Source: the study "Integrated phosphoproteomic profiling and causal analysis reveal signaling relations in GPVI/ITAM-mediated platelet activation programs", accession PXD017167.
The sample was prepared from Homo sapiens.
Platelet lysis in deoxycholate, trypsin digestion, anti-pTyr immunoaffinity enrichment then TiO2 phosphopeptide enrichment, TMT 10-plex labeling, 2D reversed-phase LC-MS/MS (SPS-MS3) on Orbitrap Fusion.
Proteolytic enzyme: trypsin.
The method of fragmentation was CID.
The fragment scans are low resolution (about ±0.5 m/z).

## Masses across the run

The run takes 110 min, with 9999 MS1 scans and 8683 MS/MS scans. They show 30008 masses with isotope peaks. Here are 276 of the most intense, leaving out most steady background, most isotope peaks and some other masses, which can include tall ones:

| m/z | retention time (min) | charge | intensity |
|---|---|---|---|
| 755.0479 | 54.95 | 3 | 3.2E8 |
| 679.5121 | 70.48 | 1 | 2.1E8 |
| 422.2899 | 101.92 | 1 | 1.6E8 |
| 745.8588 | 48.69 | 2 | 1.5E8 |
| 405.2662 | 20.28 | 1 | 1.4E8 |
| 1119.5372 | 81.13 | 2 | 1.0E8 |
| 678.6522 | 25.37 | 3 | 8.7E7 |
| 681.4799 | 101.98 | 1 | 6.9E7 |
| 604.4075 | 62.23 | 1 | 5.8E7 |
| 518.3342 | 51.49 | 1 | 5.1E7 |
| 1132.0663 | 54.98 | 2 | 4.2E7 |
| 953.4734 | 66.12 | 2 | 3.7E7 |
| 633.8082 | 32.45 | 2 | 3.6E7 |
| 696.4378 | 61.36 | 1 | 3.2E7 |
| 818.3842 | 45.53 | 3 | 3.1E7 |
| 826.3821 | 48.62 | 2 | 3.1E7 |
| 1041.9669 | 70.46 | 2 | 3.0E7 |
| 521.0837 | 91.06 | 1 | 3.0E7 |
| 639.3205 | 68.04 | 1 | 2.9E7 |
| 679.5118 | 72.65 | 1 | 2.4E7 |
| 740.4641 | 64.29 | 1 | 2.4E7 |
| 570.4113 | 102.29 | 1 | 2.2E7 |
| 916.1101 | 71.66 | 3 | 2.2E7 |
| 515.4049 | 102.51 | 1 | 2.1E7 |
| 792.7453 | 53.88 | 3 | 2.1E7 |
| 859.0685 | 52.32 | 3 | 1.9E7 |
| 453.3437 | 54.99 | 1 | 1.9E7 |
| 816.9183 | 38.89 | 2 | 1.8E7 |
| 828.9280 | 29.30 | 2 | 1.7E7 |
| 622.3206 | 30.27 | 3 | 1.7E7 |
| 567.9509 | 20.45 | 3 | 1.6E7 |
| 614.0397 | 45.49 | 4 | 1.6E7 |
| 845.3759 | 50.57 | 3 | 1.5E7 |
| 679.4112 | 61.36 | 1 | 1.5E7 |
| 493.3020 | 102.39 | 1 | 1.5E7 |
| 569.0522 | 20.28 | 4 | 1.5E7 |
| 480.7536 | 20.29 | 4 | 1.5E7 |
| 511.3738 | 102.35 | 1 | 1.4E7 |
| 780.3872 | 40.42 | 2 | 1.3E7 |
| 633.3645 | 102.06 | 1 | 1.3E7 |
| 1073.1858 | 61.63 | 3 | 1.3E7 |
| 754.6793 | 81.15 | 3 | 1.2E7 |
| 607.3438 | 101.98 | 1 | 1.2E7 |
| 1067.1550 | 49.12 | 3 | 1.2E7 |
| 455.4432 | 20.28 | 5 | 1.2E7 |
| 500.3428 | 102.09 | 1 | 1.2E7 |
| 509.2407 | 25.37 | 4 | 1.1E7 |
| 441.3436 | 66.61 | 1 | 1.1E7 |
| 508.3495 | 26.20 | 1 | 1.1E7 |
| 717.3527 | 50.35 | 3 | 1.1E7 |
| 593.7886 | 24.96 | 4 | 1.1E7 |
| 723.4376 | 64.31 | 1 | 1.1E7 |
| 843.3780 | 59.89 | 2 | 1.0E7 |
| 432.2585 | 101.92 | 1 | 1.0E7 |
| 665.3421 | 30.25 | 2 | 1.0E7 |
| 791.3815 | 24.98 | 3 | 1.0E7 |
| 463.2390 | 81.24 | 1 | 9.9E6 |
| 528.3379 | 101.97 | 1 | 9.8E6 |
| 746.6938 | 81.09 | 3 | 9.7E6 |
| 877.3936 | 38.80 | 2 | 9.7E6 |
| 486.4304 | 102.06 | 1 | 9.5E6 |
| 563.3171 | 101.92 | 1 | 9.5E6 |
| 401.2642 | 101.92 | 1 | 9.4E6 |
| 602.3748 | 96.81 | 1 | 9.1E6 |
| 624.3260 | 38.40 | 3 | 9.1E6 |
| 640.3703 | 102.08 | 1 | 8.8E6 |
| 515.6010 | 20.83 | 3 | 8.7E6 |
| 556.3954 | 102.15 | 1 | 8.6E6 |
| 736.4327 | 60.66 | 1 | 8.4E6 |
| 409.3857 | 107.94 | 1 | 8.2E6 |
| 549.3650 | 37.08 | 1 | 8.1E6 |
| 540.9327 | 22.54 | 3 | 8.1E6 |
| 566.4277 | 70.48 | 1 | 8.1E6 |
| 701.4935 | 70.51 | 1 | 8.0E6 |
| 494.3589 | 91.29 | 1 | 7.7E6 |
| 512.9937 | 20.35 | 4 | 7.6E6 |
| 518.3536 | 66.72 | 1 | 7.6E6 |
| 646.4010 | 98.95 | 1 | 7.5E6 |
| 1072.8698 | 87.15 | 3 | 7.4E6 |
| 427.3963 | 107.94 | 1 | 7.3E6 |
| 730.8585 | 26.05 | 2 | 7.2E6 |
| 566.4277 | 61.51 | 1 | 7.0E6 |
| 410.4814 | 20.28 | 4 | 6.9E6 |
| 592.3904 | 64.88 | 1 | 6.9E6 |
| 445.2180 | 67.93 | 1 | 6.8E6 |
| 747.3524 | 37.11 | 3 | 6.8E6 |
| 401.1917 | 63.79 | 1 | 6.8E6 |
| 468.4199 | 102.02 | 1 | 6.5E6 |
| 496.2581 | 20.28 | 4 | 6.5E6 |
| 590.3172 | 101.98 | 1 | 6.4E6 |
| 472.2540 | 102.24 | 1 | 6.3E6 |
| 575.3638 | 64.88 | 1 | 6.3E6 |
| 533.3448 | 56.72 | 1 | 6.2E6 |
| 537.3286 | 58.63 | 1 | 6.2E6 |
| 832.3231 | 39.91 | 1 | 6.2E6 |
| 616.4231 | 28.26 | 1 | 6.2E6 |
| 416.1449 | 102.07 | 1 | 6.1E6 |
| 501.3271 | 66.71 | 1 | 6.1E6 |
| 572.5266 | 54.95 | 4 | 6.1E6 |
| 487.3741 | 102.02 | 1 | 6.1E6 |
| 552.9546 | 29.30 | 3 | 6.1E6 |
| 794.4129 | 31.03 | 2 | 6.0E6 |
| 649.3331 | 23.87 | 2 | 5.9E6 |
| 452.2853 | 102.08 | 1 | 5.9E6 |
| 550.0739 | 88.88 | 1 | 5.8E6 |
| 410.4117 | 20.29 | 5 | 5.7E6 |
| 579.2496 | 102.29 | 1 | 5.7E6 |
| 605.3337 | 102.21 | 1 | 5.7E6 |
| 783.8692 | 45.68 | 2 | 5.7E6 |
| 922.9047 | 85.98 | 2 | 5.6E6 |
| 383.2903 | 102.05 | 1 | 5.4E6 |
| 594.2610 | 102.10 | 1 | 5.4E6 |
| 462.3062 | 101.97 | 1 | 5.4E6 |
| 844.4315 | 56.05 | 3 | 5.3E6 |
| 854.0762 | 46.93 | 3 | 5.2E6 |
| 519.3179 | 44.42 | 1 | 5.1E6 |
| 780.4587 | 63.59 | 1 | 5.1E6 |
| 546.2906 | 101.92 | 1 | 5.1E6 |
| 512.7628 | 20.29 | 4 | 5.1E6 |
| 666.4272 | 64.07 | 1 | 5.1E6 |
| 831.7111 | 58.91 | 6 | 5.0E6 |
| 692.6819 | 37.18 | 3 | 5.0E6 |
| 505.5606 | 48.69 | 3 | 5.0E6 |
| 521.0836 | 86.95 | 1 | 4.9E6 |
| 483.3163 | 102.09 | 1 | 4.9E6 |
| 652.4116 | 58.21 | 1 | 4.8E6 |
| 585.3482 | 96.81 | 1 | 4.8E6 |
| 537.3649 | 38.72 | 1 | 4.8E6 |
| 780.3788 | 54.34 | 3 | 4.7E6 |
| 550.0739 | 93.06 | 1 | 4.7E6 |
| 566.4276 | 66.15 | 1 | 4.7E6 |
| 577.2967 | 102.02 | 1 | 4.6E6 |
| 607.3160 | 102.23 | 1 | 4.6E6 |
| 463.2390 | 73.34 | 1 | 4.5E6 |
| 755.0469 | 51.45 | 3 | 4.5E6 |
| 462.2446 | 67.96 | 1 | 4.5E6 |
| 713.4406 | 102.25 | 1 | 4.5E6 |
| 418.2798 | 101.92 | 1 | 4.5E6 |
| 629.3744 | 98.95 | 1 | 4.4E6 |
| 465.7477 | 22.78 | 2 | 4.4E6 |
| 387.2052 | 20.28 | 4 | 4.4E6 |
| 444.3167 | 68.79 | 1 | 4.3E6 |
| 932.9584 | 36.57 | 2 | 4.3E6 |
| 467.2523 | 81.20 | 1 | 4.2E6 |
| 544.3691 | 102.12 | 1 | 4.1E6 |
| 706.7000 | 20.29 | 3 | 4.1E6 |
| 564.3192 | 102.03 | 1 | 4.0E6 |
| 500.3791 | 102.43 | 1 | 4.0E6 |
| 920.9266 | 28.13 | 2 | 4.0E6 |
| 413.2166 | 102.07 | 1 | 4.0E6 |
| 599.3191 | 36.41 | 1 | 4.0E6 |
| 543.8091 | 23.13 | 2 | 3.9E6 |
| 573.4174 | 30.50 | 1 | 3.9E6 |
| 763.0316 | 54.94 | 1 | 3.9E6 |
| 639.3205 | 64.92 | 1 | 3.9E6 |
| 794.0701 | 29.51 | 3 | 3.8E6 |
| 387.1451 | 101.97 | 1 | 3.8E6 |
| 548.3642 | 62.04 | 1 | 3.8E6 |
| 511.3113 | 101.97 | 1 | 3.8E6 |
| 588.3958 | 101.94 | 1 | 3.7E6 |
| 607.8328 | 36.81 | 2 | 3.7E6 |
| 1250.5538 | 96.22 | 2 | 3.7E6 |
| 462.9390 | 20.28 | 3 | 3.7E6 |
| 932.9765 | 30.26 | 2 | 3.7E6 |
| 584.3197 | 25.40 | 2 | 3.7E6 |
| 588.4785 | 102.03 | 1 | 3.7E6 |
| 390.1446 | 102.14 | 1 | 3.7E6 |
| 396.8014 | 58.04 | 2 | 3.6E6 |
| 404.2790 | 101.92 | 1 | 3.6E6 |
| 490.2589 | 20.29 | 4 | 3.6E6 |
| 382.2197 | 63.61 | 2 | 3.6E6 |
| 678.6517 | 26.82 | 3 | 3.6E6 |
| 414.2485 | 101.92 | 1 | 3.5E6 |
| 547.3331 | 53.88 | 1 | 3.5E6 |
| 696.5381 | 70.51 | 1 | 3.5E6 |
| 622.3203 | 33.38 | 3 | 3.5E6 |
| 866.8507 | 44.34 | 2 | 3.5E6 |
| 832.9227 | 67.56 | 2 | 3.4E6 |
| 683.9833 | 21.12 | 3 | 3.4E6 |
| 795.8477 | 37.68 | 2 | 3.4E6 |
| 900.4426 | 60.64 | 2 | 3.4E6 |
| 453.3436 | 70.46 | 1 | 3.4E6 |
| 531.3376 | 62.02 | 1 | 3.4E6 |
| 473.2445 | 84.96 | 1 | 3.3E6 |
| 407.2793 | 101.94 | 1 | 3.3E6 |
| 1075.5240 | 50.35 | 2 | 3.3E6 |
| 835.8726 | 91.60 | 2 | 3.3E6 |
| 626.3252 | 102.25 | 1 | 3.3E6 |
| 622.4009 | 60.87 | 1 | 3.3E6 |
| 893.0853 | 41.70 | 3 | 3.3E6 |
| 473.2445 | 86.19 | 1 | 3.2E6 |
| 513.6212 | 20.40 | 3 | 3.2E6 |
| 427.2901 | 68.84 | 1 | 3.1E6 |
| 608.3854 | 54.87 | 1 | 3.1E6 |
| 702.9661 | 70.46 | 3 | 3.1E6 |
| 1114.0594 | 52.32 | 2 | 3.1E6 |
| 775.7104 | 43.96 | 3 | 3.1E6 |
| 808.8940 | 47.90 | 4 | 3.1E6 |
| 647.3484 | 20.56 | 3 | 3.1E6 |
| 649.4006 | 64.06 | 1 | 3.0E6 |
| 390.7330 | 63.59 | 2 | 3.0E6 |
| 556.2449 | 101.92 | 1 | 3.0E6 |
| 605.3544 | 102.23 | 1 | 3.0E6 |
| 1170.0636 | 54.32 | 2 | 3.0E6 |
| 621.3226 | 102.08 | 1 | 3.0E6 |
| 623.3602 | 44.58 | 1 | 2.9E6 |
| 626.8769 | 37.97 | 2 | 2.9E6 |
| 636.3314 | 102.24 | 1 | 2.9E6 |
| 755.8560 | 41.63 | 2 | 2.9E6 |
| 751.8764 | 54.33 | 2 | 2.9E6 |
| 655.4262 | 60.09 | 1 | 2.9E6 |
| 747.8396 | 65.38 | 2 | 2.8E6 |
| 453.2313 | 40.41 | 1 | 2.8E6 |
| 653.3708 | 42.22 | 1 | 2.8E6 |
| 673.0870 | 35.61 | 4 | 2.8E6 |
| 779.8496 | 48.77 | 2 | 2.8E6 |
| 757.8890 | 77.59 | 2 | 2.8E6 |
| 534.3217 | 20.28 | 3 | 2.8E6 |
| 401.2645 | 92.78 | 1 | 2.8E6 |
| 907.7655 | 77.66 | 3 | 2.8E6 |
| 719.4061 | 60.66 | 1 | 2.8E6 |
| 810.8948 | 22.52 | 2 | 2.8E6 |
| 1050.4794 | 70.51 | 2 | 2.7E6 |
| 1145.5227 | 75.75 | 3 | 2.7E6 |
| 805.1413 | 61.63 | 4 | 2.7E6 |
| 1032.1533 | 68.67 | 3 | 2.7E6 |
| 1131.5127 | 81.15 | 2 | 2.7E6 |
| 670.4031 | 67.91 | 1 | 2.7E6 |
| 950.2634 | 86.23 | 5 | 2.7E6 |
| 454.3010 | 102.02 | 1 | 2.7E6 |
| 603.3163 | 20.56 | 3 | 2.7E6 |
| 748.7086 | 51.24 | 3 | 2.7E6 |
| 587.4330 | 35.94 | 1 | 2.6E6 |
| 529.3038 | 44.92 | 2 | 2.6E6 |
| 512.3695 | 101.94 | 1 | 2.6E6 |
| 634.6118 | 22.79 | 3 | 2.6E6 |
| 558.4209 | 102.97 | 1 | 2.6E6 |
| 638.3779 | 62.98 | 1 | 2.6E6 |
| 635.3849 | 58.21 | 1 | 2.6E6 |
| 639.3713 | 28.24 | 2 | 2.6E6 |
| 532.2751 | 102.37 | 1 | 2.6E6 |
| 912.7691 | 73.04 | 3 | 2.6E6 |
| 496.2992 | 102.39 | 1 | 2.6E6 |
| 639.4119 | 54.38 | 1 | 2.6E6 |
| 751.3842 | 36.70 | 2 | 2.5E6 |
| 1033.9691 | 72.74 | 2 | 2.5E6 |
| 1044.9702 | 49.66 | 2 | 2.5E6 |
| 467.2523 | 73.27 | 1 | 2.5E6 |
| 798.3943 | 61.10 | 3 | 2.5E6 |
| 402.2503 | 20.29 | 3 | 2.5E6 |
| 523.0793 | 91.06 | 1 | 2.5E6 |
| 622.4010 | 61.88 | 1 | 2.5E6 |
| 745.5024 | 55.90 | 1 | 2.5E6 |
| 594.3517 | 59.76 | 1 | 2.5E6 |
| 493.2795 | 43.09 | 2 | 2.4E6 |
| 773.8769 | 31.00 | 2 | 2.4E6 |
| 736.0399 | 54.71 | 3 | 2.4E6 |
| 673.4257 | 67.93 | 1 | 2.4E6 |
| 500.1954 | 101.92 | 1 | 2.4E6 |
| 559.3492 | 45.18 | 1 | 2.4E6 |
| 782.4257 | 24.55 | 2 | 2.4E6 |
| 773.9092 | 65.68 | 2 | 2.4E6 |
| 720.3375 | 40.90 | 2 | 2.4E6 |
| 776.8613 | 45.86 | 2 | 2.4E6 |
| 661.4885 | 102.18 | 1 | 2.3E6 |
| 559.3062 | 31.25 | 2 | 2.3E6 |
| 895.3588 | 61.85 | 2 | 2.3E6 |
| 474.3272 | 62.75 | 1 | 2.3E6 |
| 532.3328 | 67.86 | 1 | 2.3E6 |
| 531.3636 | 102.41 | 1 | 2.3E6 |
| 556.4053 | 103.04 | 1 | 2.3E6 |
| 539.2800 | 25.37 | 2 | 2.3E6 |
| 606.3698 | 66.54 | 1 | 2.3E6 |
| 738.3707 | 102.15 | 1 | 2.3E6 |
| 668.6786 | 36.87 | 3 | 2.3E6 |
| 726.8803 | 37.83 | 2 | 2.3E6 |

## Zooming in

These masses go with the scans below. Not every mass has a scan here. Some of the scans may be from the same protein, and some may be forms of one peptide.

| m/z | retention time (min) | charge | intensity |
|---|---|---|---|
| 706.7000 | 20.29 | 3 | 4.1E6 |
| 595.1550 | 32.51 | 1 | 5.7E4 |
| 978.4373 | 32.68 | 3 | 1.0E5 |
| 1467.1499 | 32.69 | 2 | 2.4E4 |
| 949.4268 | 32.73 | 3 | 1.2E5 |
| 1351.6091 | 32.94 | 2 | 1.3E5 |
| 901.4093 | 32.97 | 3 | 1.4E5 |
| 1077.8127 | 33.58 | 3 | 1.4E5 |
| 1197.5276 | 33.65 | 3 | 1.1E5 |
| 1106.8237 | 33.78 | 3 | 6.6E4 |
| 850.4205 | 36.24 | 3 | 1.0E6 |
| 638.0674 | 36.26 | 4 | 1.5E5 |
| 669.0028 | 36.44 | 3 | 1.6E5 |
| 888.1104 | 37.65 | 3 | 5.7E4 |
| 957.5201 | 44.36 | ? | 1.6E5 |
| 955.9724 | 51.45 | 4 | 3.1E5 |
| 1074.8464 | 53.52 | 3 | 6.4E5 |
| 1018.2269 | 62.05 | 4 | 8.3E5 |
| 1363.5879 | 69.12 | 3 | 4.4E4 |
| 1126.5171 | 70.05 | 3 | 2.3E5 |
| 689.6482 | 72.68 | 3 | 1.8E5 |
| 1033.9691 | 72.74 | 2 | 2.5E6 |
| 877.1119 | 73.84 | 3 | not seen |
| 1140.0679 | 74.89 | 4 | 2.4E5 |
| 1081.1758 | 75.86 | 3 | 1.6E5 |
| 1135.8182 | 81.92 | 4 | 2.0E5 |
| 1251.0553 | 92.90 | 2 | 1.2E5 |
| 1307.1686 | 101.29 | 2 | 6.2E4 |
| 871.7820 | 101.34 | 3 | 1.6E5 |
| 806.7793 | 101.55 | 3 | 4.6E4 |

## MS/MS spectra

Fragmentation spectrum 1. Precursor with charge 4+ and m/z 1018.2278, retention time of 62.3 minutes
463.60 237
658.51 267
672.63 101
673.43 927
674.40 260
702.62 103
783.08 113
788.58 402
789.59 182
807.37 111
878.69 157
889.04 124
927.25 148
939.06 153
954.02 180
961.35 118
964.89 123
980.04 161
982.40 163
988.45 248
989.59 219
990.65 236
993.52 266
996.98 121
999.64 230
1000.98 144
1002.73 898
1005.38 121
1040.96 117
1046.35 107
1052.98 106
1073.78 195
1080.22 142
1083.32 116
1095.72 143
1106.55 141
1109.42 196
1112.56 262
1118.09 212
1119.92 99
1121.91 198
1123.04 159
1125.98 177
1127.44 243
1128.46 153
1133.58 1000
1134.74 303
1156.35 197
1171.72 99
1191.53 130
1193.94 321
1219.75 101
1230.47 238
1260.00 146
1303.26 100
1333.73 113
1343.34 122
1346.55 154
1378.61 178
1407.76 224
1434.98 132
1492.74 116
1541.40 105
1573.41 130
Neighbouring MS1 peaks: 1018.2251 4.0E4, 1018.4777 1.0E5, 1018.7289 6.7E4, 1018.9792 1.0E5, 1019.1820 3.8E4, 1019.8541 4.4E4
Possible peptides: {"(tmt)-DPDERPTFEYIQSFLEDYFTATEPQYQPGENL selected as M+1": "about even", "(tmt)-DPDERPTFEYIQSFLEDYFTATEPQYQPGEN(deam)L": "less likely"}
A deamidated peptide is hard to tell from a heavier isotope of the unmodified one.
Source protein: Tyrosine-protein kinase Yes (YES1, P07947), if the peptide is right
Peak labels (top candidate): y12+ (1346.55)

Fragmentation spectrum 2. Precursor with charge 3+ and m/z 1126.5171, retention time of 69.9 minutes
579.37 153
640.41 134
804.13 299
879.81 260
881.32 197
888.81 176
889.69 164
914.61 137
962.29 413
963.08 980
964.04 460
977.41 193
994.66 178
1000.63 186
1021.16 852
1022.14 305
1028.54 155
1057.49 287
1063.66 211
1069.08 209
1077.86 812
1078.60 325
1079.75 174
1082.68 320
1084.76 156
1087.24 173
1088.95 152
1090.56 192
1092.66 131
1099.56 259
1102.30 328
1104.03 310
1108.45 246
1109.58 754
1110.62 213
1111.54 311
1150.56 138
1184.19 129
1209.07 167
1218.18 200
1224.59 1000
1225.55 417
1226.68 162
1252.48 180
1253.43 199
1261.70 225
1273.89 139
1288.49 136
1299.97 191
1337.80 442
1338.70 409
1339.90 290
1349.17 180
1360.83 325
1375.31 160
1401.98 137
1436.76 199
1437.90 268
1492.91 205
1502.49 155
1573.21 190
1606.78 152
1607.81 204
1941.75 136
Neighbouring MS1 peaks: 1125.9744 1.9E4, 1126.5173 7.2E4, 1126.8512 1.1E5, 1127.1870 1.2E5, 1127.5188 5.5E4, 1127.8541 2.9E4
Possible peptides: {"(tmt)-SVY(ph)DGPEQEEYSTFVIDDPQETYK(tmt)": "about even", "(tmt)-SVYDGPEQEEY(ph)STFVIDDPQETYK(tmt)": "less likely"}
The site of the modification is ambiguous.
Source protein: Ras GTPase-activating protein 3 (RASA3, Q14644)
Peak labels (top candidate): y3+ (640.41), b14-H2O++ (962.29), y6+ (994.66), b15++ (1021.16), b7+ (1057.49), b16++ (1077.86), y7-NH3+ (1092.66), y7+ (1109.58), y7+ iso1 (1110.62), y8+ (1224.59), y9+ (1337.80), y9+ iso1 (1338.70), y10+ (1436.76), b23-H2O++ (1492.91), b11+ (1606.78), b14+ (1941.75)

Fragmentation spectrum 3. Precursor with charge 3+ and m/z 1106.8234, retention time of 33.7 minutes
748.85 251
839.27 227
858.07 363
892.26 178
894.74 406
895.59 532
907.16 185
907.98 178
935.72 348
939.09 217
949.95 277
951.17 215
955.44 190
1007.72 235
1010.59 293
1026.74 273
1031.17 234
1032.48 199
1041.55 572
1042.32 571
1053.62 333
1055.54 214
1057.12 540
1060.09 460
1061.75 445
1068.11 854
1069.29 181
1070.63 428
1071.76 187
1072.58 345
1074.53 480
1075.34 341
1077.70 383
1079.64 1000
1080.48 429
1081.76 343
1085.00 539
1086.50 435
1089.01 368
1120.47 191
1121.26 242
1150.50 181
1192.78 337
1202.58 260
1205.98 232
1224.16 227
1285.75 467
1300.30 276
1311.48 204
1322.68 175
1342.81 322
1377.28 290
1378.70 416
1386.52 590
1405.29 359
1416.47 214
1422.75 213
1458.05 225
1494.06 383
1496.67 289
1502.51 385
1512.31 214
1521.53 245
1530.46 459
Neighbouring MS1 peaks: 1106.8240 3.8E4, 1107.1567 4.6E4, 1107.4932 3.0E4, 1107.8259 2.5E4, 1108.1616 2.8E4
Possible peptides: {"(tmt)-GGSTSYGTGSETESPRNPSSAGSWNSGSSGPGS": "highly likely"}
Source protein: Fibrinogen alpha chain (FGA, P02671)
Peak labels: y10+ (935.72), b19++ (1041.55), y22++ (1053.62), y12+ (1079.64), y12+ iso1 (1080.48), y13+ (1150.50), b23++ (1192.78), b24++ (1285.75), b25++ (1342.81), b26++ (1386.52), b30-H2O++ (1521.53), b30++ (1530.46)

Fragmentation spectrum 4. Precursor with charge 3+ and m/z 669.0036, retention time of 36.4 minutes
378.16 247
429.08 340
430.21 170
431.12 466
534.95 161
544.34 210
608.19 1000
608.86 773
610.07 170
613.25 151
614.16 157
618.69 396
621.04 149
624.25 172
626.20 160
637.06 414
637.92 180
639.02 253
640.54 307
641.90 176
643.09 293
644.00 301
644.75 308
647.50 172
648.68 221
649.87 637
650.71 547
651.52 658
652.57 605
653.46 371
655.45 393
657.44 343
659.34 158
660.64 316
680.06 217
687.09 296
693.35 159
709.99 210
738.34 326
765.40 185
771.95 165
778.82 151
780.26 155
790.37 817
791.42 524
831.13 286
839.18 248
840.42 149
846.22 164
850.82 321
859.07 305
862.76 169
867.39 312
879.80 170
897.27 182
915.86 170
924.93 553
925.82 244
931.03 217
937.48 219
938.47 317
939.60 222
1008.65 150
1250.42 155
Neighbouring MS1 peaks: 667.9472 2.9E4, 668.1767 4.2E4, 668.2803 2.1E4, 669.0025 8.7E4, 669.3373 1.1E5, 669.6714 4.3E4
Possible peptides: {"(tmt)-DSGEGDFLAEGGGVRGPR": "more likely than not"}
Source protein: Fibrinogen alpha chain (FGA, P02671), if the peptide is right
Peak labels: y11++ (534.95), y12++ (608.19), b10++ (626.20), b6+ (790.37), b6+ iso1 (791.42), y17++ (831.13), b15++ (839.18), b16++ (867.39), b17++ (915.86), b7+ (937.48), b10+ (1250.42)

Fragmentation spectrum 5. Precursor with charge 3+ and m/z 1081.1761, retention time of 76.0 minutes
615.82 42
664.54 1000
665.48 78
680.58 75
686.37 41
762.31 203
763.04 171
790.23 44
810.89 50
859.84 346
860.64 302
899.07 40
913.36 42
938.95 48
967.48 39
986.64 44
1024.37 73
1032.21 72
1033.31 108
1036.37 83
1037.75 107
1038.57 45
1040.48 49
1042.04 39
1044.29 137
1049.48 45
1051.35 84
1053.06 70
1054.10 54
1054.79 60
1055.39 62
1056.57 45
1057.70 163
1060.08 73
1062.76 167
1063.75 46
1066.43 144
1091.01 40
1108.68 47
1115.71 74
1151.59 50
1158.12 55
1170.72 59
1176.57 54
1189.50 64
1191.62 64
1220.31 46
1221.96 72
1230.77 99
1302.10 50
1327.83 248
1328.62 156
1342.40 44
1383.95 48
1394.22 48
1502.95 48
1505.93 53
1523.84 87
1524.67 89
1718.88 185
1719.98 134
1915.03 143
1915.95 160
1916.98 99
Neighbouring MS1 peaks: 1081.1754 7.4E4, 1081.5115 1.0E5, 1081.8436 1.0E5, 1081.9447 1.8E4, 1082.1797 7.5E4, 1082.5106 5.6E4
Possible peptides: {"(tmt)-LLSQEEGEY(ph)FNVPVPPEGSEANEELR": "highly likely"}
Source protein: Isoform Beta-II of Protein kinase C beta type (PRKCB, P05771-2) (or a close relative)
Peak labels: y12++ (664.54), y14++ (762.31), b19++ (1191.62), y21++ (1221.96), y11+ (1230.77), y12+ (1327.83), y14+ (1523.84), y14+ iso1 (1524.67), b12+ (1718.88), b12+ iso1 (1719.98), b14+ (1915.03), b14+ iso1 (1915.95)

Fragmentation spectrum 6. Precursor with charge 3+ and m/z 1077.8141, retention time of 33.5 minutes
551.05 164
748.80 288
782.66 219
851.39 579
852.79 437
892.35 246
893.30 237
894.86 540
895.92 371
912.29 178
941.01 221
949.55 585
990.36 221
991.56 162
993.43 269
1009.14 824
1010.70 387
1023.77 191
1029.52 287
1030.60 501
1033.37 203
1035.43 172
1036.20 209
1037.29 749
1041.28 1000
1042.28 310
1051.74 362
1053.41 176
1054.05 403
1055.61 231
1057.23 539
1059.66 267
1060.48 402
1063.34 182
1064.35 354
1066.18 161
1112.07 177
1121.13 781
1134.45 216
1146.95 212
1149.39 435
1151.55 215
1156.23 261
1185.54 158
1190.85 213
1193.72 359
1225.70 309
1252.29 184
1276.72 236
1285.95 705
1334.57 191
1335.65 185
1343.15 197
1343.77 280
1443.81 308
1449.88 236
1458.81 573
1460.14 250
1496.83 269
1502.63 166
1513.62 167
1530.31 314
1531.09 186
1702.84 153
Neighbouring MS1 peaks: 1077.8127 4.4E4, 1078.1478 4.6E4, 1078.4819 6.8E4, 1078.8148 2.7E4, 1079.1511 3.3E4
Relative to scan 3, the neutral mass is about 87.03 Da lighter. The peaks in common include that scan's b19++, b24++ and b30++. Shifted by that mass, divided by the ion's charge: scan 3's b23++ to 1149.39 (b22++ here), y13+ to 1063.34 (y12+ here).
Possible peptides: {"(tmt)-GGSTSYGTGSETESPRNPSSAGSWNSGSSGPG": "highly likely"}
Source protein: Fibrinogen alpha chain (FGA, P02671)
Peak labels: y18++ (851.39), b16++ (892.35), y19++ (894.86), b17++ (949.55), b19++ (1041.28), y12+ (1063.34), y24++ (1146.95), b22++ (1149.39), a11+ (1185.54), y26++ (1225.70), b24-H2O++ (1276.72), b24++ (1285.95), y15+ (1334.57), y15+ iso1 (1335.65), b13+ (1443.81), a14+ (1502.63), b30++ (1530.31)

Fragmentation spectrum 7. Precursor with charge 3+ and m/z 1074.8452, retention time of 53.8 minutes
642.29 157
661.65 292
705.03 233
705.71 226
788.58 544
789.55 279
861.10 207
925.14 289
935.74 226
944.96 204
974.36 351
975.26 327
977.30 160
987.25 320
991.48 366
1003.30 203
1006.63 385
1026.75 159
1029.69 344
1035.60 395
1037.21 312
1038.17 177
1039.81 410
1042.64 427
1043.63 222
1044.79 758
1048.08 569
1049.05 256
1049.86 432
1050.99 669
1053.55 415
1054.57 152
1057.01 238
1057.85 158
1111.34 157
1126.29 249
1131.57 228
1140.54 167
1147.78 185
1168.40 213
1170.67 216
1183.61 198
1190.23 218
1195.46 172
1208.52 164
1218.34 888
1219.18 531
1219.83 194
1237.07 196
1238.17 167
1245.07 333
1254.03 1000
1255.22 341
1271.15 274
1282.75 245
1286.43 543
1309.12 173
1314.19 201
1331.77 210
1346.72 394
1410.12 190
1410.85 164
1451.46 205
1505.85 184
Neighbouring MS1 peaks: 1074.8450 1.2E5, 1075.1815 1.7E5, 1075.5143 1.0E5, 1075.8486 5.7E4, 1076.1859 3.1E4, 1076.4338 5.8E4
Possible peptides: {"(tmt)-GTLPGRVPADQSPAGSGAY(ph)EDVAGGAQTGGLG": "more likely than not"}
Source protein: Tyrosine-protein phosphatase non-receptor type 18 (PTPN18, Q99952), if the peptide is right
Peak labels: y8-H2O+ (642.29), b11++ (661.65), b12++ (705.03), y10+ (788.58), y10+ iso1 (789.55), b16++ (861.10), b18++ (925.14), b20++ (1111.34), y13+ (1131.57), b21++ (1168.40), b22++ (1218.34), b23++ (1254.03), b27++ (1410.12), b13+ (1505.85)

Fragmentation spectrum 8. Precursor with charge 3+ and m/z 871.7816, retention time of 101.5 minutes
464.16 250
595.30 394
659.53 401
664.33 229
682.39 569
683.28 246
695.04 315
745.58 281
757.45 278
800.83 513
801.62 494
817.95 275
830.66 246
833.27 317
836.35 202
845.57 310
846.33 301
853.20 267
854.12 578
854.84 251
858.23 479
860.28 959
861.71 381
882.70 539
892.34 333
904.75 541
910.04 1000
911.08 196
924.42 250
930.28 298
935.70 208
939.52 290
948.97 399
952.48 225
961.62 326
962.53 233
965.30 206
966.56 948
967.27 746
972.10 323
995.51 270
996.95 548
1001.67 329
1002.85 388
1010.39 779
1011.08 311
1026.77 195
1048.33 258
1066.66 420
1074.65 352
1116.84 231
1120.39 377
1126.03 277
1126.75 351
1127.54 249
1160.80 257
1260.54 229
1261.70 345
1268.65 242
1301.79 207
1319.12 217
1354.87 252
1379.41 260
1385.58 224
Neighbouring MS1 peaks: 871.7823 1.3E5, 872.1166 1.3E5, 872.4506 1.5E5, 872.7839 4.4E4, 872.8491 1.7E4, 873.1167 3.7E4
Possible peptides: {"(tmt)-MTVSTLVLGEGATEAEISMTSTR": "highly likely"}
Source protein: Protein AMBP (AMBP, P02760)
Peak labels: y4+ (464.16), y5+ (595.30), b11++ (659.53), y6-H2O+ (664.33), y6+ (682.39), y6+ iso1 (683.28), b12++ (695.04), b13++ (745.58), y16-H2O++ (817.95), b15++ (845.57), b16++ (910.04), y8+ (924.42), b7+ (961.62), b7+ iso1 (962.53), b17++ (966.56), y9+ (995.51), b18++ (1010.39), b19-H2O++ (1066.66), b8+ (1074.65), b20++ (1126.03), b21-H2O++ (1160.80), b10+ (1260.54)

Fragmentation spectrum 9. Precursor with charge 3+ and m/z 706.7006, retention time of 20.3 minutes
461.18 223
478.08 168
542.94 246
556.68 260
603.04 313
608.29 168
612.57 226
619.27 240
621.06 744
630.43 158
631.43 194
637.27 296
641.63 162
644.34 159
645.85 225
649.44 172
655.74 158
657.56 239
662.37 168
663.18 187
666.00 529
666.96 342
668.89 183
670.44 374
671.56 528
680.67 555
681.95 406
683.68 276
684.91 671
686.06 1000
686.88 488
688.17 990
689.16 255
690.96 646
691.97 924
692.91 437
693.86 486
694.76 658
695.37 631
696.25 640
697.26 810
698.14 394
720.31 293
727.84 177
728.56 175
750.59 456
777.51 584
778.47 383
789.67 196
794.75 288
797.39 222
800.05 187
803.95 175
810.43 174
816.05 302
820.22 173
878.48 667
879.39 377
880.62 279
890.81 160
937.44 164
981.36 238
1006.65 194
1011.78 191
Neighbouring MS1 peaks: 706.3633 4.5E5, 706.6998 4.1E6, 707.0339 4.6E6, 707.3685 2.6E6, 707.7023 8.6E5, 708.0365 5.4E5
Possible peptides: {"(tmt)-RGAPAGAGSGTQTGTGTGTGAR": "almost certain"}
Source protein: Tyrosine-protein phosphatase non-receptor type 18 (PTPN18, Q99952)
Peak labels: y5+ (461.18), b9++ (478.08), y7+ (619.27), b12++ (621.06), b13++ (671.56), y8+ (720.31), b15++ (750.59), y9+ (777.51), y9+ iso1 (778.47), b7+ (810.43), y10+ (878.48), y10+ iso1 (879.39), y11+ (1006.65), b10+ (1011.78)

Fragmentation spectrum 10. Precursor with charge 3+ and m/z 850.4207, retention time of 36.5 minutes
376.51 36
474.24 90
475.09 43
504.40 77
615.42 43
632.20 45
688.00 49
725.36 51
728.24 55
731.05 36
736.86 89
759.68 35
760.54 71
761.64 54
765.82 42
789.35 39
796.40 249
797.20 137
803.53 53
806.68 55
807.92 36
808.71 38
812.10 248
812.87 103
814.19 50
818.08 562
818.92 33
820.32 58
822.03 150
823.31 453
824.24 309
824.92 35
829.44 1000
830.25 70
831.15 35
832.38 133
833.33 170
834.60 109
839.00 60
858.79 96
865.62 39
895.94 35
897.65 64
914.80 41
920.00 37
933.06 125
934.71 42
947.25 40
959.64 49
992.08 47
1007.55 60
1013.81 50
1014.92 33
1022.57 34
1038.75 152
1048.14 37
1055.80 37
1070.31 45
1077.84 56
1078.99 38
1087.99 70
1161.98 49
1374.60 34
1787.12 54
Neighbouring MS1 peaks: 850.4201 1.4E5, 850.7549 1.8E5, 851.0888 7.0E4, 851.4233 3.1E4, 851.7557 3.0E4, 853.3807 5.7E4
Possible peptides: {"(tmt)-EDSARVY(ph)ENVGLM(ox)QQQK(tmt)": "highly likely"}
Source protein: Tyrosine-protein phosphatase non-receptor type 11 (PTPN11, Q06124)
Peak labels: y1+ (376.51), b2+ (474.24), y2+ (504.40), b10++ (736.86), y4+ (760.54), b12++ (822.03), y11-H2O++ or y11-NH3++ (823.31), y11++ (832.38), y15++ (1038.75), y7+ (1077.84), y7+ iso1 (1078.99)

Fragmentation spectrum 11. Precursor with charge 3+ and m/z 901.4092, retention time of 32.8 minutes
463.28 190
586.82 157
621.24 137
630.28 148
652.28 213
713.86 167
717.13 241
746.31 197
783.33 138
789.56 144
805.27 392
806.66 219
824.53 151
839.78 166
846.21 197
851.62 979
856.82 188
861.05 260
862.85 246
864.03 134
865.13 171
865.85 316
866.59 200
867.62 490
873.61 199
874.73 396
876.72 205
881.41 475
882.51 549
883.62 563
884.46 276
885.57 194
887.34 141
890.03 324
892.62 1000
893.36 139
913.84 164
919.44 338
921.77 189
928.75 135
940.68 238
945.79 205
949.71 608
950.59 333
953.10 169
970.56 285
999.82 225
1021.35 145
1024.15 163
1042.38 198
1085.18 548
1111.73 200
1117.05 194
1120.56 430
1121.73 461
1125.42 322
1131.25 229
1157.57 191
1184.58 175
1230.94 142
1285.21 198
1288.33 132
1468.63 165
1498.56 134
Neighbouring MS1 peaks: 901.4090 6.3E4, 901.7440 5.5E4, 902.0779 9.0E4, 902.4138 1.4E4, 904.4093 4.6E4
Compared with scan 6, this peptide measures about 529.21 Da lighter. The peaks in common include scan 6's b16++ and b17++. Shifted by that mass, divided by the ion's charge: that scan's y15+ to 805.27 (y8+ here), y18++ to 586.82 (y11++ here), y19++ to 630.28 (y12++ here).
Possible peptides: {"(tmt)-GGSTSYGTGSETESPRNPSSAGSWN": "highly likely"}
Source protein: Fibrinogen alpha chain (FGA, P02671)
Peak labels: y4+ (463.28), y11++ (586.82), y6+ (621.24), y12++ (630.28), y8+ (805.27), b16-H2O++ (883.62), b16++ (892.62), y9+ (919.44), b8+ or b17-H2O++ (940.68), b17++ (949.71), y20++ (1042.38), b20++ (1085.18), b21-H2O++ (1111.73), b21++ (1120.56)

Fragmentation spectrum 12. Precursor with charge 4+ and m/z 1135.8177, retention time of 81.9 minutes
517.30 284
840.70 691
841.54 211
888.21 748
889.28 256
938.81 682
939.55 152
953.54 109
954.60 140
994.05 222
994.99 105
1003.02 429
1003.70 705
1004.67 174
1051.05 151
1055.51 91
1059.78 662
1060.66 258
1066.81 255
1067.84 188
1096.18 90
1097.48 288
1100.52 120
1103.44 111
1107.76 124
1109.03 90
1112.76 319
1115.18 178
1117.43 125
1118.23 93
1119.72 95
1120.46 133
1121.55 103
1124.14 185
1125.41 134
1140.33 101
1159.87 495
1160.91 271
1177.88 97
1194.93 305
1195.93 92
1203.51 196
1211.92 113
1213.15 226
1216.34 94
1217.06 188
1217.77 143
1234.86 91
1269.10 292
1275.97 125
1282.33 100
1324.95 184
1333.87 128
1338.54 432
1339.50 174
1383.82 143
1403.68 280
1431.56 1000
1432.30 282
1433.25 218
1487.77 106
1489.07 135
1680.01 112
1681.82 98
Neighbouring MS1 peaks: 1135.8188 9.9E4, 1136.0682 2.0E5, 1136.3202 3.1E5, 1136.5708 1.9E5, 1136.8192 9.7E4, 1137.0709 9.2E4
Possible peptides: {"(tmt)-VSTPPELLQEDQLGEDELAELETPMEAAELDEQREK(tmt)": "highly likely"}
Source protein: Neurobeachin-like protein 2 (NBEAL2, Q6ZNJ1)
Peak labels: b3+ or y6++ (517.30), b6+ (840.70), b6+ iso1 (841.54), y13++ (888.21), y14++ (938.81), b7+ (953.54), y15++ (1003.02), y16++ (1059.78), b8+ (1066.81), b8+ iso1 (1067.84), b18-H2O++ (1103.44), y18++ (1159.87), b9-NH3+ (1177.88), b9+ (1194.93), b9+ iso1 (1195.93), b20-H2O++ (1203.51), y19++ (1216.34), b21++ (1269.10), y8+ (1275.97), y21++ (1338.54), b23++ (1383.82), y23++ (1431.56), b24++ (1432.30), y24++ (1487.77), b25-H2O++ (1489.07), b13+ (1680.01)

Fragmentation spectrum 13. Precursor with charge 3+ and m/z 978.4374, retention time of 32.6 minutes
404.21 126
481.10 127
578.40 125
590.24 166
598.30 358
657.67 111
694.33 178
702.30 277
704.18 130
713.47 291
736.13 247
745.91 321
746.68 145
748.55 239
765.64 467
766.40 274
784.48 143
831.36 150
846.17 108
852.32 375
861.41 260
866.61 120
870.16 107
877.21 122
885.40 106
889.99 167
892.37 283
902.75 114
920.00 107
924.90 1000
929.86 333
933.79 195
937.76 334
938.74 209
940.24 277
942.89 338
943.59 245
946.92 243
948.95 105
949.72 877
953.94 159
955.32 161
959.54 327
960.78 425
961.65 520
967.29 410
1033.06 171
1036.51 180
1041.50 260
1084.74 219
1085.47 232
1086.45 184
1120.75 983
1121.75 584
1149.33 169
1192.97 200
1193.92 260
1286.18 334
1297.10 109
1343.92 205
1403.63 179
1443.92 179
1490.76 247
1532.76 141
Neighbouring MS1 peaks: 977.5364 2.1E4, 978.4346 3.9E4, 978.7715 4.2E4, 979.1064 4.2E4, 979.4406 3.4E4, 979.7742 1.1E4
Compared with scan 11, this peptide measures about 231.08 Da heavier. The peaks in common include scan 11's b16++, b17++, b20++ and b21++. Moved by the same mass, divided by the ion's charge: that scan's y4+ to 694.33 (y7+ here), y6+ to 852.32 (y9+ here), y8+ to 1036.51 (y11+ here), y11++ to 702.30 (y14++ here), y12++ to 745.91 (y15++ here).
Possible peptides: {"(tmt)-GGSTSYGTGSETESPRNPSSAGSWNSGS": "highly likely"}
Source protein: Fibrinogen alpha chain (FGA, P02671)
Peak labels: y7+ (694.33), y14++ (702.30), y15++ (745.91), b14++ or y8+ (765.64), y9+ (852.32), b16++ (892.37), b8+ or b17-H2O++ (940.24), b17++ (949.72), y11+ (1036.51), b19++ (1041.50), b20++ (1085.47), b21++ (1120.75), y14+ (1403.63), y15+ (1490.76)

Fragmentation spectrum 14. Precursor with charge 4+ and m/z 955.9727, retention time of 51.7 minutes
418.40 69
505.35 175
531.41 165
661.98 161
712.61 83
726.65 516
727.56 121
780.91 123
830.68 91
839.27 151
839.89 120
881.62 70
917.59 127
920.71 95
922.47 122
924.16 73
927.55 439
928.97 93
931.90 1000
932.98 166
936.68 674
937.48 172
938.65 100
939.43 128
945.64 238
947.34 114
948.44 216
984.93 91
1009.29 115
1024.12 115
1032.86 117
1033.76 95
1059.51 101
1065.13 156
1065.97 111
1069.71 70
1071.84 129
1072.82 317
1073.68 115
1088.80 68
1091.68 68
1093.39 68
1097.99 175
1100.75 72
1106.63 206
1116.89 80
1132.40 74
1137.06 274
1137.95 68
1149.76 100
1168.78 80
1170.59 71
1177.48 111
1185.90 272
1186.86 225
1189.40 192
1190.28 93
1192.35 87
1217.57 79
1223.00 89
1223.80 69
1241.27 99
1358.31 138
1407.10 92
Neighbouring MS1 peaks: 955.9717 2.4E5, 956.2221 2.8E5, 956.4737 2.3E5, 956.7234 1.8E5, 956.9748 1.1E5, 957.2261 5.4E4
Possible peptides: {"(tmt)-STLPPAGRPSEEPEPDY(ph)EAIQTLNREEEK(tmt)": "highly likely", "(tmt)-STLPPAGRPSEEPEPDYEAIQT(ph)LNREEEK(tmt)": "less likely"}
The site of the modification is ambiguous.
Source protein: Phosphoprotein associated with glycosphingolipid-enriched microdomains 1 (PAG1, Q9NWQ8)
Peak labels (top candidate): b2+ (418.40), y2+ (505.35), b3+ (531.41), b11++ (661.98), b12++ (726.65), b14-H2O++ (830.68), b14++ (839.89), b16-H2O++ (936.68), b16++ (945.64), y14++ (1024.12), y15++ (1072.82), b9-H2O+ (1088.80), b9+ (1106.63), y16++ (1137.06), y17++ (1185.90), y18-H2O++ (1241.27), y20++ (1358.31), y21++ (1407.10)

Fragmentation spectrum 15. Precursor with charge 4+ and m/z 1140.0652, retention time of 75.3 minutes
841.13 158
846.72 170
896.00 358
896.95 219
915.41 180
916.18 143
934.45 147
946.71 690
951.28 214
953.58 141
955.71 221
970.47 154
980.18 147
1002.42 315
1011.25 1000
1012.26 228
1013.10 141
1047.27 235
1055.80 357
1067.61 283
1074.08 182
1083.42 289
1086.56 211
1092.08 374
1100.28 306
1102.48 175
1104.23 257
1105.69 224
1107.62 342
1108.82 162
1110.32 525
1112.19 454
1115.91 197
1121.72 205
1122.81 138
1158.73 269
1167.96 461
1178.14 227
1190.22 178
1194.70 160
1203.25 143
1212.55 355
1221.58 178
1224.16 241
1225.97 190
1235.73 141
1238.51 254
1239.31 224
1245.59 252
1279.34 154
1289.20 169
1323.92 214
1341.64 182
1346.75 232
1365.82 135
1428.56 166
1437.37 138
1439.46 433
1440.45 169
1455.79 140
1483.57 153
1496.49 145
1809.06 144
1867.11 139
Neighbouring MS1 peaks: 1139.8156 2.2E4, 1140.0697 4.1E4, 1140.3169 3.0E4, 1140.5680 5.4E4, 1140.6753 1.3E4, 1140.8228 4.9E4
Possible peptides: {"(tmt)-VSTPPELLQEDQ(deam)LGEDELAELETPM(ox)EAAELDEQREK(tmt)": "about even", "(tmt)-VSTPPELLQEDQLGEDELAELETPM(ox)EAAELDEQREK(tmt) selected as M+1": "less likely", "(tmt)-VSTPPELLQ(deam)EDQLGEDELAELETPM(ox)EAAELDEQREK(tmt)": "less likely"}
Source protein: Neurobeachin-like protein 2 (NBEAL2, Q6ZNJ1), if the peptide is right
Peak labels (top candidate): y13++ (896.00), y14++ (946.71), b7+ (953.58), y15++ (1011.25), y16++ (1067.61), y18++ (1167.96), b9+ (1194.70), b20++ (1212.55), y19++ (1224.16), b10+ (1323.92), y9+ (1346.75), y23++ (1439.46), b15+ (1867.11)

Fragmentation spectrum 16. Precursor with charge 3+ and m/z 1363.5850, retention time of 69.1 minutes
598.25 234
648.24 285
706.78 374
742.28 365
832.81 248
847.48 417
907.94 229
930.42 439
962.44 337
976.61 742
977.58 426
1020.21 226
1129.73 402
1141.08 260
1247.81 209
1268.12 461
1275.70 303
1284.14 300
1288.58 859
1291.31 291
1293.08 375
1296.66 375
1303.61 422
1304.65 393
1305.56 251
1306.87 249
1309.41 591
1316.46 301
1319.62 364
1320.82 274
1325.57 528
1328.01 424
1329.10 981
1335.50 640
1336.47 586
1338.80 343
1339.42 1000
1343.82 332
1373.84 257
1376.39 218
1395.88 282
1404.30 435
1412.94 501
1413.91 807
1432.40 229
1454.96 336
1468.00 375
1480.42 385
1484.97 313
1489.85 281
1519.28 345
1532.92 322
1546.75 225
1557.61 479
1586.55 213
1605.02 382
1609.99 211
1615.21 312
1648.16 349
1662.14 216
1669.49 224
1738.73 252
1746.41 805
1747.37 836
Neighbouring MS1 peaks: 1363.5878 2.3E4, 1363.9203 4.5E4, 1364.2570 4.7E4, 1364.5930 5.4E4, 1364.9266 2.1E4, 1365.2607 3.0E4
Possible peptides: {"(tmt)-GVNFAEEPM(ox)QSDS(ph)EDGEEEEAAPADAGAFNAPVINR": "about even", "(tmt)-GVNFAEEPM(ox)QS(ph)DSEDGEEEEAAPADAGAFNAPVINR": "about even"}
The site of the modification is ambiguous.
Source protein: cAMP-dependent protein kinase type II-beta regulatory subunit (PRKAR2B, P31323)
Peak labels (top candidate): y5+ (598.25), b6+ (847.48), y8+ (930.42), b7+ (976.61), b7+ iso1 (977.58), y11+ (1129.73), b20++ (1268.12), b21++ (1303.61), y25++ (1328.01), b22++ (1339.42), y14-NH3+ (1395.88), y14+ (1412.94), y29++ (1557.61), b29-H3PO4++ (1605.02), b30-H3PO4++ (1662.14)

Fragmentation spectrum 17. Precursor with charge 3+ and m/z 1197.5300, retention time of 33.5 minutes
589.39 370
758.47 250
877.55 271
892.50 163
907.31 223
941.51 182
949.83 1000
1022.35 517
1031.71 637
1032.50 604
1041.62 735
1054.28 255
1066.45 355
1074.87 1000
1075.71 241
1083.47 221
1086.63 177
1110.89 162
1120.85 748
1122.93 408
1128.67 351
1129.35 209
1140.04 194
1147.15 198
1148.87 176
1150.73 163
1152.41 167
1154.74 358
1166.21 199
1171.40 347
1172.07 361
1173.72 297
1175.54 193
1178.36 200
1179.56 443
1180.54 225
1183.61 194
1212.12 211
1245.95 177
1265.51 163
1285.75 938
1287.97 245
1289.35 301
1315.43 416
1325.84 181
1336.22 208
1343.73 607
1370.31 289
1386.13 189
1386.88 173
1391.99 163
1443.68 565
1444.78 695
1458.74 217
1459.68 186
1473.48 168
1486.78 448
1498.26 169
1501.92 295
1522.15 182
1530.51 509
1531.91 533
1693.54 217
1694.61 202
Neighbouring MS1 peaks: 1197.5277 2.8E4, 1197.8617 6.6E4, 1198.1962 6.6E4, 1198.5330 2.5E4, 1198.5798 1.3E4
Relative to scan 3, this peptide measures about 272.12 Da heavier. Shared peaks include scan 3's b19++, b24++ and b26++.
Possible peptides: {"(tmt)-GGSTSYGTGSETESPRNPSSAGSWNSGSSGPGSTGN": "highly likely"}
Source protein: Fibrinogen alpha chain (FGA, P02671)
Peak labels: y7+ (589.39), b16++ (892.50), y11+ (907.31), b17++ (949.83), b19++ (1041.62), y23++ (1074.87), b21++ (1120.85), b22-H2O++ (1140.04), b22++ (1148.87), b23-H2O++ (1183.61), b24++ (1285.75), b26++ (1386.13), b13+ (1443.68), y31++ (1486.78), b29++ (1501.92), y19+ (1693.54), y19+ iso1 (1694.61)

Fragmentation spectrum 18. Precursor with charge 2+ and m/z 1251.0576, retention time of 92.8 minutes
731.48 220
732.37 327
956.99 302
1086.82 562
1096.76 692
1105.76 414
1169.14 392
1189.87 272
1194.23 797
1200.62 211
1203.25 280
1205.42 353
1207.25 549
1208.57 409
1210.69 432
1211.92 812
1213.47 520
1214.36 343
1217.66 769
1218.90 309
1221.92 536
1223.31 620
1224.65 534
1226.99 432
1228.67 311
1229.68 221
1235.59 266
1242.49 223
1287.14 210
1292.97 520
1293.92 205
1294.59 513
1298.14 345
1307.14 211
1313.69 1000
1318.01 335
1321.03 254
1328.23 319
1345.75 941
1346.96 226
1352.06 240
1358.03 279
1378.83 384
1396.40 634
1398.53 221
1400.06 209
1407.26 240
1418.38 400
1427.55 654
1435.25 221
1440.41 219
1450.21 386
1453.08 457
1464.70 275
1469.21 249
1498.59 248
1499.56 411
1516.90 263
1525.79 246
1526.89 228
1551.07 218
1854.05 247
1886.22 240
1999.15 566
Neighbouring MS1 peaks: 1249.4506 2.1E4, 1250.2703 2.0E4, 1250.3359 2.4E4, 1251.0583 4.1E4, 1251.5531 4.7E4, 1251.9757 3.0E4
Possible peptides: {"(tmt)-SSPDDPNYS(ph)LVDDYSLLYQ selected as M+1": "less likely", "(tmt)-SSPDDPNYSLVDDY(ph)SLLYQ selected as M+1": "less likely", "(tmt)-SSPDDPNYSLVDDYSLLY(ph)Q selected as M+1": "less likely"}
The site of the modification is ambiguous.
Source protein: Proline-serine-threonine phosphatase-interacting protein 2 (PSTPIP2, Q9H939), if the peptide is right
Peak labels (top candidate): b5+ (731.48), y10+ (1228.67), y10+ iso1 (1229.68), prec-NH3++ (1242.49)

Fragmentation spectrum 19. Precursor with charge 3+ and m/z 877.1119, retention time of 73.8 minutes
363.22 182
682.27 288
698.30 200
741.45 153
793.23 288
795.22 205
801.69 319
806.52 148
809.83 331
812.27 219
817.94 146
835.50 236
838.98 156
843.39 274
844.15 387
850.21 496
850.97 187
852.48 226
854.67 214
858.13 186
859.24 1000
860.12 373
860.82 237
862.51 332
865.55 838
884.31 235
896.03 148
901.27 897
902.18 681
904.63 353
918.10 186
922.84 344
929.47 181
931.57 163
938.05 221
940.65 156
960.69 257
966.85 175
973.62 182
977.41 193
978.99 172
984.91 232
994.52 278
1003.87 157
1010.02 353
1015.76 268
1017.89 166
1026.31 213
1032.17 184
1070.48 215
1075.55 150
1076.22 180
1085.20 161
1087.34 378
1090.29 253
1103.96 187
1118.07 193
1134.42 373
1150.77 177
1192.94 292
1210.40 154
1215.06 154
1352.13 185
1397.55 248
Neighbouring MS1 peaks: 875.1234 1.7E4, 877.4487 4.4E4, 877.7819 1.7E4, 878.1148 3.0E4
Against scan 8, the neutral mass is about 15.99 Da heavier. Recurring here: scan 8's y6+. Shifted by that mass, divided by the ion's charge: scan 8's b16++ to 918.10, b20++ to 1134.42.
Possible peptides: {"(tmt)-M(ox)TVSTLVLGEGATEAEISMTSTR": "about even", "(tmt)-MTVSTLVLGEGATEAEISM(ox)TSTR": "less likely"}
The site of the modification is ambiguous.
Source protein: Protein AMBP (AMBP, P02760)
Peak labels (top candidate): y3+ (363.22), y6+ (682.27), y7+ (795.22), b14++ or y16-H2O++ (817.94), b16++ (918.10), b7+ or y9-H2O+ (977.41), b18++ or y20-H2O++ (1017.89), b20++ (1134.42)

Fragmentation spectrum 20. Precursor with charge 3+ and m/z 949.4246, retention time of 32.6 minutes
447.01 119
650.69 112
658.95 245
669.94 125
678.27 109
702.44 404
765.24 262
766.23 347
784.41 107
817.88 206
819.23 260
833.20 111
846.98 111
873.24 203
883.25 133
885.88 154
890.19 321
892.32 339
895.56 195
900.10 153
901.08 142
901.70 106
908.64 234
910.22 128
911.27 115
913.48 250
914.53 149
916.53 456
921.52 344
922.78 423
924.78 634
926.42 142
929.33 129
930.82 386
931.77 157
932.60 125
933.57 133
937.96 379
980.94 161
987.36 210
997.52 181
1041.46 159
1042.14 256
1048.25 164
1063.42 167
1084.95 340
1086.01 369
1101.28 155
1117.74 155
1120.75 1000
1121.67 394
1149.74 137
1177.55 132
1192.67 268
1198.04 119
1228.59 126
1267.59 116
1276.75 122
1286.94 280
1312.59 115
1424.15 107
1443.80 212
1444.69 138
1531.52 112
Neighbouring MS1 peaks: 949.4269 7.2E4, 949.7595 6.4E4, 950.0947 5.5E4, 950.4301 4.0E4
Compared with scan 13, this peptide measures about 87.04 Da lighter. The peaks in common include scan 13's b16++, b19++ and b21++. Shifted by that mass, divided by the ion's charge: scan 13's y9+ to 765.24 (y8+ here), y14++ to 658.95 (y13++ here), y15++ to 702.44 (y14++ here).
Possible peptides: {"(tmt)-GGSTSYGTGSETESPRNPSSAGSWNSG": "more likely than not"}
Source protein: Fibrinogen alpha chain (FGA, P02671), if the peptide is right
Peak labels: y13++ (658.95), y7+ (678.27), y14++ (702.44), y8+ (765.24), b14++ (766.23), b16++ (892.32), b9+ (997.52), b19++ (1041.46), y11+ (1063.42), b20++ (1084.95), b21++ (1120.75), b23++ (1192.67), b24-H2O++ (1276.75), b13+ (1443.80), b13+ iso1 (1444.69)

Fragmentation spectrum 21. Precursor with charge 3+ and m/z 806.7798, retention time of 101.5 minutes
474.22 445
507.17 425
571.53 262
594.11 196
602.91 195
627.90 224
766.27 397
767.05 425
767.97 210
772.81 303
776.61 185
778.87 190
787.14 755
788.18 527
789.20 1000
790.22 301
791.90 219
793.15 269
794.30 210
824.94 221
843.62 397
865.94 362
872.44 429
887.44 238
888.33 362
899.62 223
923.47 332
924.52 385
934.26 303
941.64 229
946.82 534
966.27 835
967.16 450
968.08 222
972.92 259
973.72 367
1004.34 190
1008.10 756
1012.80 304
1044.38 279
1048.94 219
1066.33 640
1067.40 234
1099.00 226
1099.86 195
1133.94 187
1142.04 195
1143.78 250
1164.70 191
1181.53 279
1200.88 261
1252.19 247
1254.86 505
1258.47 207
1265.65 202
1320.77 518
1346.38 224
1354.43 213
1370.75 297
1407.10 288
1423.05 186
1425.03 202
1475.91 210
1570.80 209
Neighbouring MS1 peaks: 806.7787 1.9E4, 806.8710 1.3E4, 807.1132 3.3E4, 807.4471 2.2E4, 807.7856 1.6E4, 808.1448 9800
Possible peptides: {"(tmt)-VLTGDALLELNYGQEVWLR": "highly likely"}
Source protein: Multimerin-1 (MMRN1, Q13201)
Peak labels: y3+ (474.22), b9++ (571.53), b10++ (627.90), b12++ (766.27), y7+ (887.44), b7+ (899.62), b15++ (923.47), b8+ (1012.80), b17++ (1066.33), y9+ (1164.70), b10+ (1254.86)

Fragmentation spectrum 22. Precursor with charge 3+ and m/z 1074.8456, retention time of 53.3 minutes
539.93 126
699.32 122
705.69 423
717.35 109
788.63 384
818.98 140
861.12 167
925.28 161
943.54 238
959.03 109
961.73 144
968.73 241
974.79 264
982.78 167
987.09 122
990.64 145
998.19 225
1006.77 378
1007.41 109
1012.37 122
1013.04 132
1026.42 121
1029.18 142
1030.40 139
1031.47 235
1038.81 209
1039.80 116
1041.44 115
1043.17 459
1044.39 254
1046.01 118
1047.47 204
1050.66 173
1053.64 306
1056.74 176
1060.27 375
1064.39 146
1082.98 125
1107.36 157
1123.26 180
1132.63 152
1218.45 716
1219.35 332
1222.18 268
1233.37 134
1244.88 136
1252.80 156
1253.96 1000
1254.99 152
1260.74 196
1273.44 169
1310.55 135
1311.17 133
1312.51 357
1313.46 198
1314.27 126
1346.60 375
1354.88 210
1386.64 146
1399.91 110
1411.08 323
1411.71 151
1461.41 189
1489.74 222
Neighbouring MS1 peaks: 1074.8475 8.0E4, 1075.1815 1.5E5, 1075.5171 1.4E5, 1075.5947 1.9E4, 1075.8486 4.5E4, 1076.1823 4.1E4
Possible peptides: {"(tmt)-GTLPGRVPADQSPAGSGAY(ph)EDVAGGAQTGGLG": "more likely than not"}
Source protein: Tyrosine-protein phosphatase non-receptor type 18 (PTPN18, Q99952), if the peptide is right
Peak labels: b9++ (539.93), y9-H2O+ (699.32), y9+ (717.35), y10+ (788.63), b16++ (861.12), b18++ (925.28), b8-NH3+ (990.64), b22++ (1218.45), b23++ (1253.96), b25++ (1310.55), b26++ (1346.60)

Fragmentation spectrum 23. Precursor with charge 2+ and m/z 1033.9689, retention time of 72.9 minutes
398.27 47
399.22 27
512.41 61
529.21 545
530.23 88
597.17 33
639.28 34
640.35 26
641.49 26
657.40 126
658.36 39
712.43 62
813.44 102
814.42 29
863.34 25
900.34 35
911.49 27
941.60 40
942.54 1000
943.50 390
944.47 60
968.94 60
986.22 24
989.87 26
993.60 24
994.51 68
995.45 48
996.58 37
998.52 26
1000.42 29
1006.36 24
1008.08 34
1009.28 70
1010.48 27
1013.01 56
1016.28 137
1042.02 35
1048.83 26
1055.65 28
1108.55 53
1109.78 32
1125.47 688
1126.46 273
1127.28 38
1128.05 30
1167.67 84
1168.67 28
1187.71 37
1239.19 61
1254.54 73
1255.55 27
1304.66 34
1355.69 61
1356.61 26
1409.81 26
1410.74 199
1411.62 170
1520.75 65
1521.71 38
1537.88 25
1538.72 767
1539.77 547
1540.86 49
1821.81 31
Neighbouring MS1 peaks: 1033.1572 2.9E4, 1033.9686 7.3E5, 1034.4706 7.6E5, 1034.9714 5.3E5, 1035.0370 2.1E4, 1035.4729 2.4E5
Possible peptides: {"(tmt)-YFTATEPQY(ph)QPGENL": "almost certain"}
Source protein: Tyrosine-protein kinase Yes (YES1, P07947) (or a close relative)
Peak labels: y5+ (529.21), y5+ iso1 (530.23), y6-H2O+ (639.28), b3+ (641.49), y6+ (657.40), y6+ iso1 (658.36), b4+ (712.43), b5+ (813.44), b5+ iso1 (814.42), y7+ (900.34), b6+ (942.54), b6+ iso1 (943.50), y9-NH3+ (1108.55), y9+ (1125.47), y9+ iso1 (1126.46), b8+ (1167.67), b8+ iso1 (1168.67), y10+ (1254.54), y10+ iso1 (1255.55), y11+ (1355.69), y11+ iso1 (1356.61), b9+ (1410.74), b9+ iso1 (1411.62), b10-H2O+ (1520.75), b10+ (1538.72), b10+ iso1 (1539.77), b13+ (1821.81)

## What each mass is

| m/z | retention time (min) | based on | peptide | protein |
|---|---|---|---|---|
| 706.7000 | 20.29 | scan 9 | (tmt)-RGAPAGAGSGTQTGTGTGTGAR | PTPN18 |
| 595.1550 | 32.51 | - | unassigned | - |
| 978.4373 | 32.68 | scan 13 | (tmt)-GGSTSYGTGSETESPRNPSSAGSWNSGS | FGA |
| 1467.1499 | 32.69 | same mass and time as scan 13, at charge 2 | (tmt)-GGSTSYGTGSETESPRNPSSAGSWNSGS | FGA |
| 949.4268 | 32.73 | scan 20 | (tmt)-GGSTSYGTGSETESPRNPSSAGSWNSG (uncertain) | FGA, if the peptide is right |
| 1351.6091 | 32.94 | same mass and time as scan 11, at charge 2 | (tmt)-GGSTSYGTGSETESPRNPSSAGSWN | FGA |
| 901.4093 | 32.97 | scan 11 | (tmt)-GGSTSYGTGSETESPRNPSSAGSWN | FGA |
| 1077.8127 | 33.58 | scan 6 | (tmt)-GGSTSYGTGSETESPRNPSSAGSWNSGSSGPG | FGA |
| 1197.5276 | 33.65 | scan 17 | (tmt)-GGSTSYGTGSETESPRNPSSAGSWNSGSSGPGSTGN | FGA |
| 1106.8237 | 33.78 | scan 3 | (tmt)-GGSTSYGTGSETESPRNPSSAGSWNSGSSGPGS | FGA |
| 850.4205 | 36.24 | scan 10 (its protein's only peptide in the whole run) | (tmt)-EDSARVY(ph)ENVGLM(ox)QQQK(tmt) | PTPN11 (rests on one peptide) |
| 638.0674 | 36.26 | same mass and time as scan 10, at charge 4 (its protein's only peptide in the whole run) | (tmt)-EDSARVY(ph)ENVGLM(ox)QQQK(tmt) | PTPN11 (rests on one peptide) |
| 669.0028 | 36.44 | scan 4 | (tmt)-DSGEGDFLAEGGGVRGPR (uncertain) | FGA, if the peptide is right |
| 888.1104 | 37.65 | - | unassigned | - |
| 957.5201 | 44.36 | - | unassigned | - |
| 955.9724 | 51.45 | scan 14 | (tmt)-STLPPAGRPSEEPEPDY(ph)EAIQTLNREEEK(tmt) (site uncertain) | PAG1 |
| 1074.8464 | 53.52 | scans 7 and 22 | (tmt)-GTLPGRVPADQSPAGSGAY(ph)EDVAGGAQTGGLG (uncertain) | PTPN18, if the peptide is right |
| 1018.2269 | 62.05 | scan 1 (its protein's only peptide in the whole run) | (tmt)-DPDERPTFEYIQSFLEDYFTATEPQYQPGENL selected as M+1 (only a guess) | YES1, if the peptide is right (rests on one peptide) |
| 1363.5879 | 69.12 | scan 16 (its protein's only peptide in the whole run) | (tmt)-GVNFAEEPM(ox)QSDS(ph)EDGEEEEAAPADAGAFNAPVINR (site uncertain) | PRKAR2B (rests on one peptide) |
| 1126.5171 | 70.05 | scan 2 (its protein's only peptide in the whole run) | (tmt)-SVY(ph)DGPEQEEYSTFVIDDPQETYK(tmt) (site uncertain) | RASA3 (rests on one peptide) |
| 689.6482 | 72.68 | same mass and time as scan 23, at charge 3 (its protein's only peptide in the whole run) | (tmt)-YFTATEPQY(ph)QPGENL | YES1 (or a close relative) (rests on one peptide) |
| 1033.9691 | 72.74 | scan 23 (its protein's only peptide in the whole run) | (tmt)-YFTATEPQY(ph)QPGENL | YES1 (or a close relative) (rests on one peptide) |
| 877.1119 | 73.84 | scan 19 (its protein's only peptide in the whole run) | (tmt)-M(ox)TVSTLVLGEGATEAEISMTSTR (site uncertain) | AMBP (rests on one peptide) |
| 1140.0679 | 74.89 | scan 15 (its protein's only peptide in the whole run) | (tmt)-VSTPPELLQEDQ(deam)LGEDELAELETPM(ox)EAAELDEQREK(tmt) (only a guess) | NBEAL2, if the peptide is right (rests on one peptide) |
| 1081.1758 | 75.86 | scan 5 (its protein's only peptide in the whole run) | (tmt)-LLSQEEGEY(ph)FNVPVPPEGSEANEELR | PRKCB (or a close relative) (rests on one peptide) |
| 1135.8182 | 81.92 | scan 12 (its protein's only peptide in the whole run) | (tmt)-VSTPPELLQEDQLGEDELAELETPMEAAELDEQREK(tmt) | NBEAL2 (rests on one peptide) |
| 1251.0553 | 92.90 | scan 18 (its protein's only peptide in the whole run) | (tmt)-SSPDDPNYS(ph)LVDDYSLLYQ selected as M+1 (only a guess) | PSTPIP2, if the peptide is right (rests on one peptide) |
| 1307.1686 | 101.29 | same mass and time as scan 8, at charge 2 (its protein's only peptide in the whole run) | (tmt)-MTVSTLVLGEGATEAEISMTSTR | AMBP (rests on one peptide) |
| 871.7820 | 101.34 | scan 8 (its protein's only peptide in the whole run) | (tmt)-MTVSTLVLGEGATEAEISMTSTR | AMBP (rests on one peptide) |
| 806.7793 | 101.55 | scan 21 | (tmt)-VLTGDALLELNYGQEVWLR | MMRN1 |

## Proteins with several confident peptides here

- Scans 3, 6, 11, 13 and 17: 5 peptides of Fibrinogen alpha chain (FGA, P02671). These scans cover residues 272-307 of its 866 residues. Scans 4 and 20 may belong here too.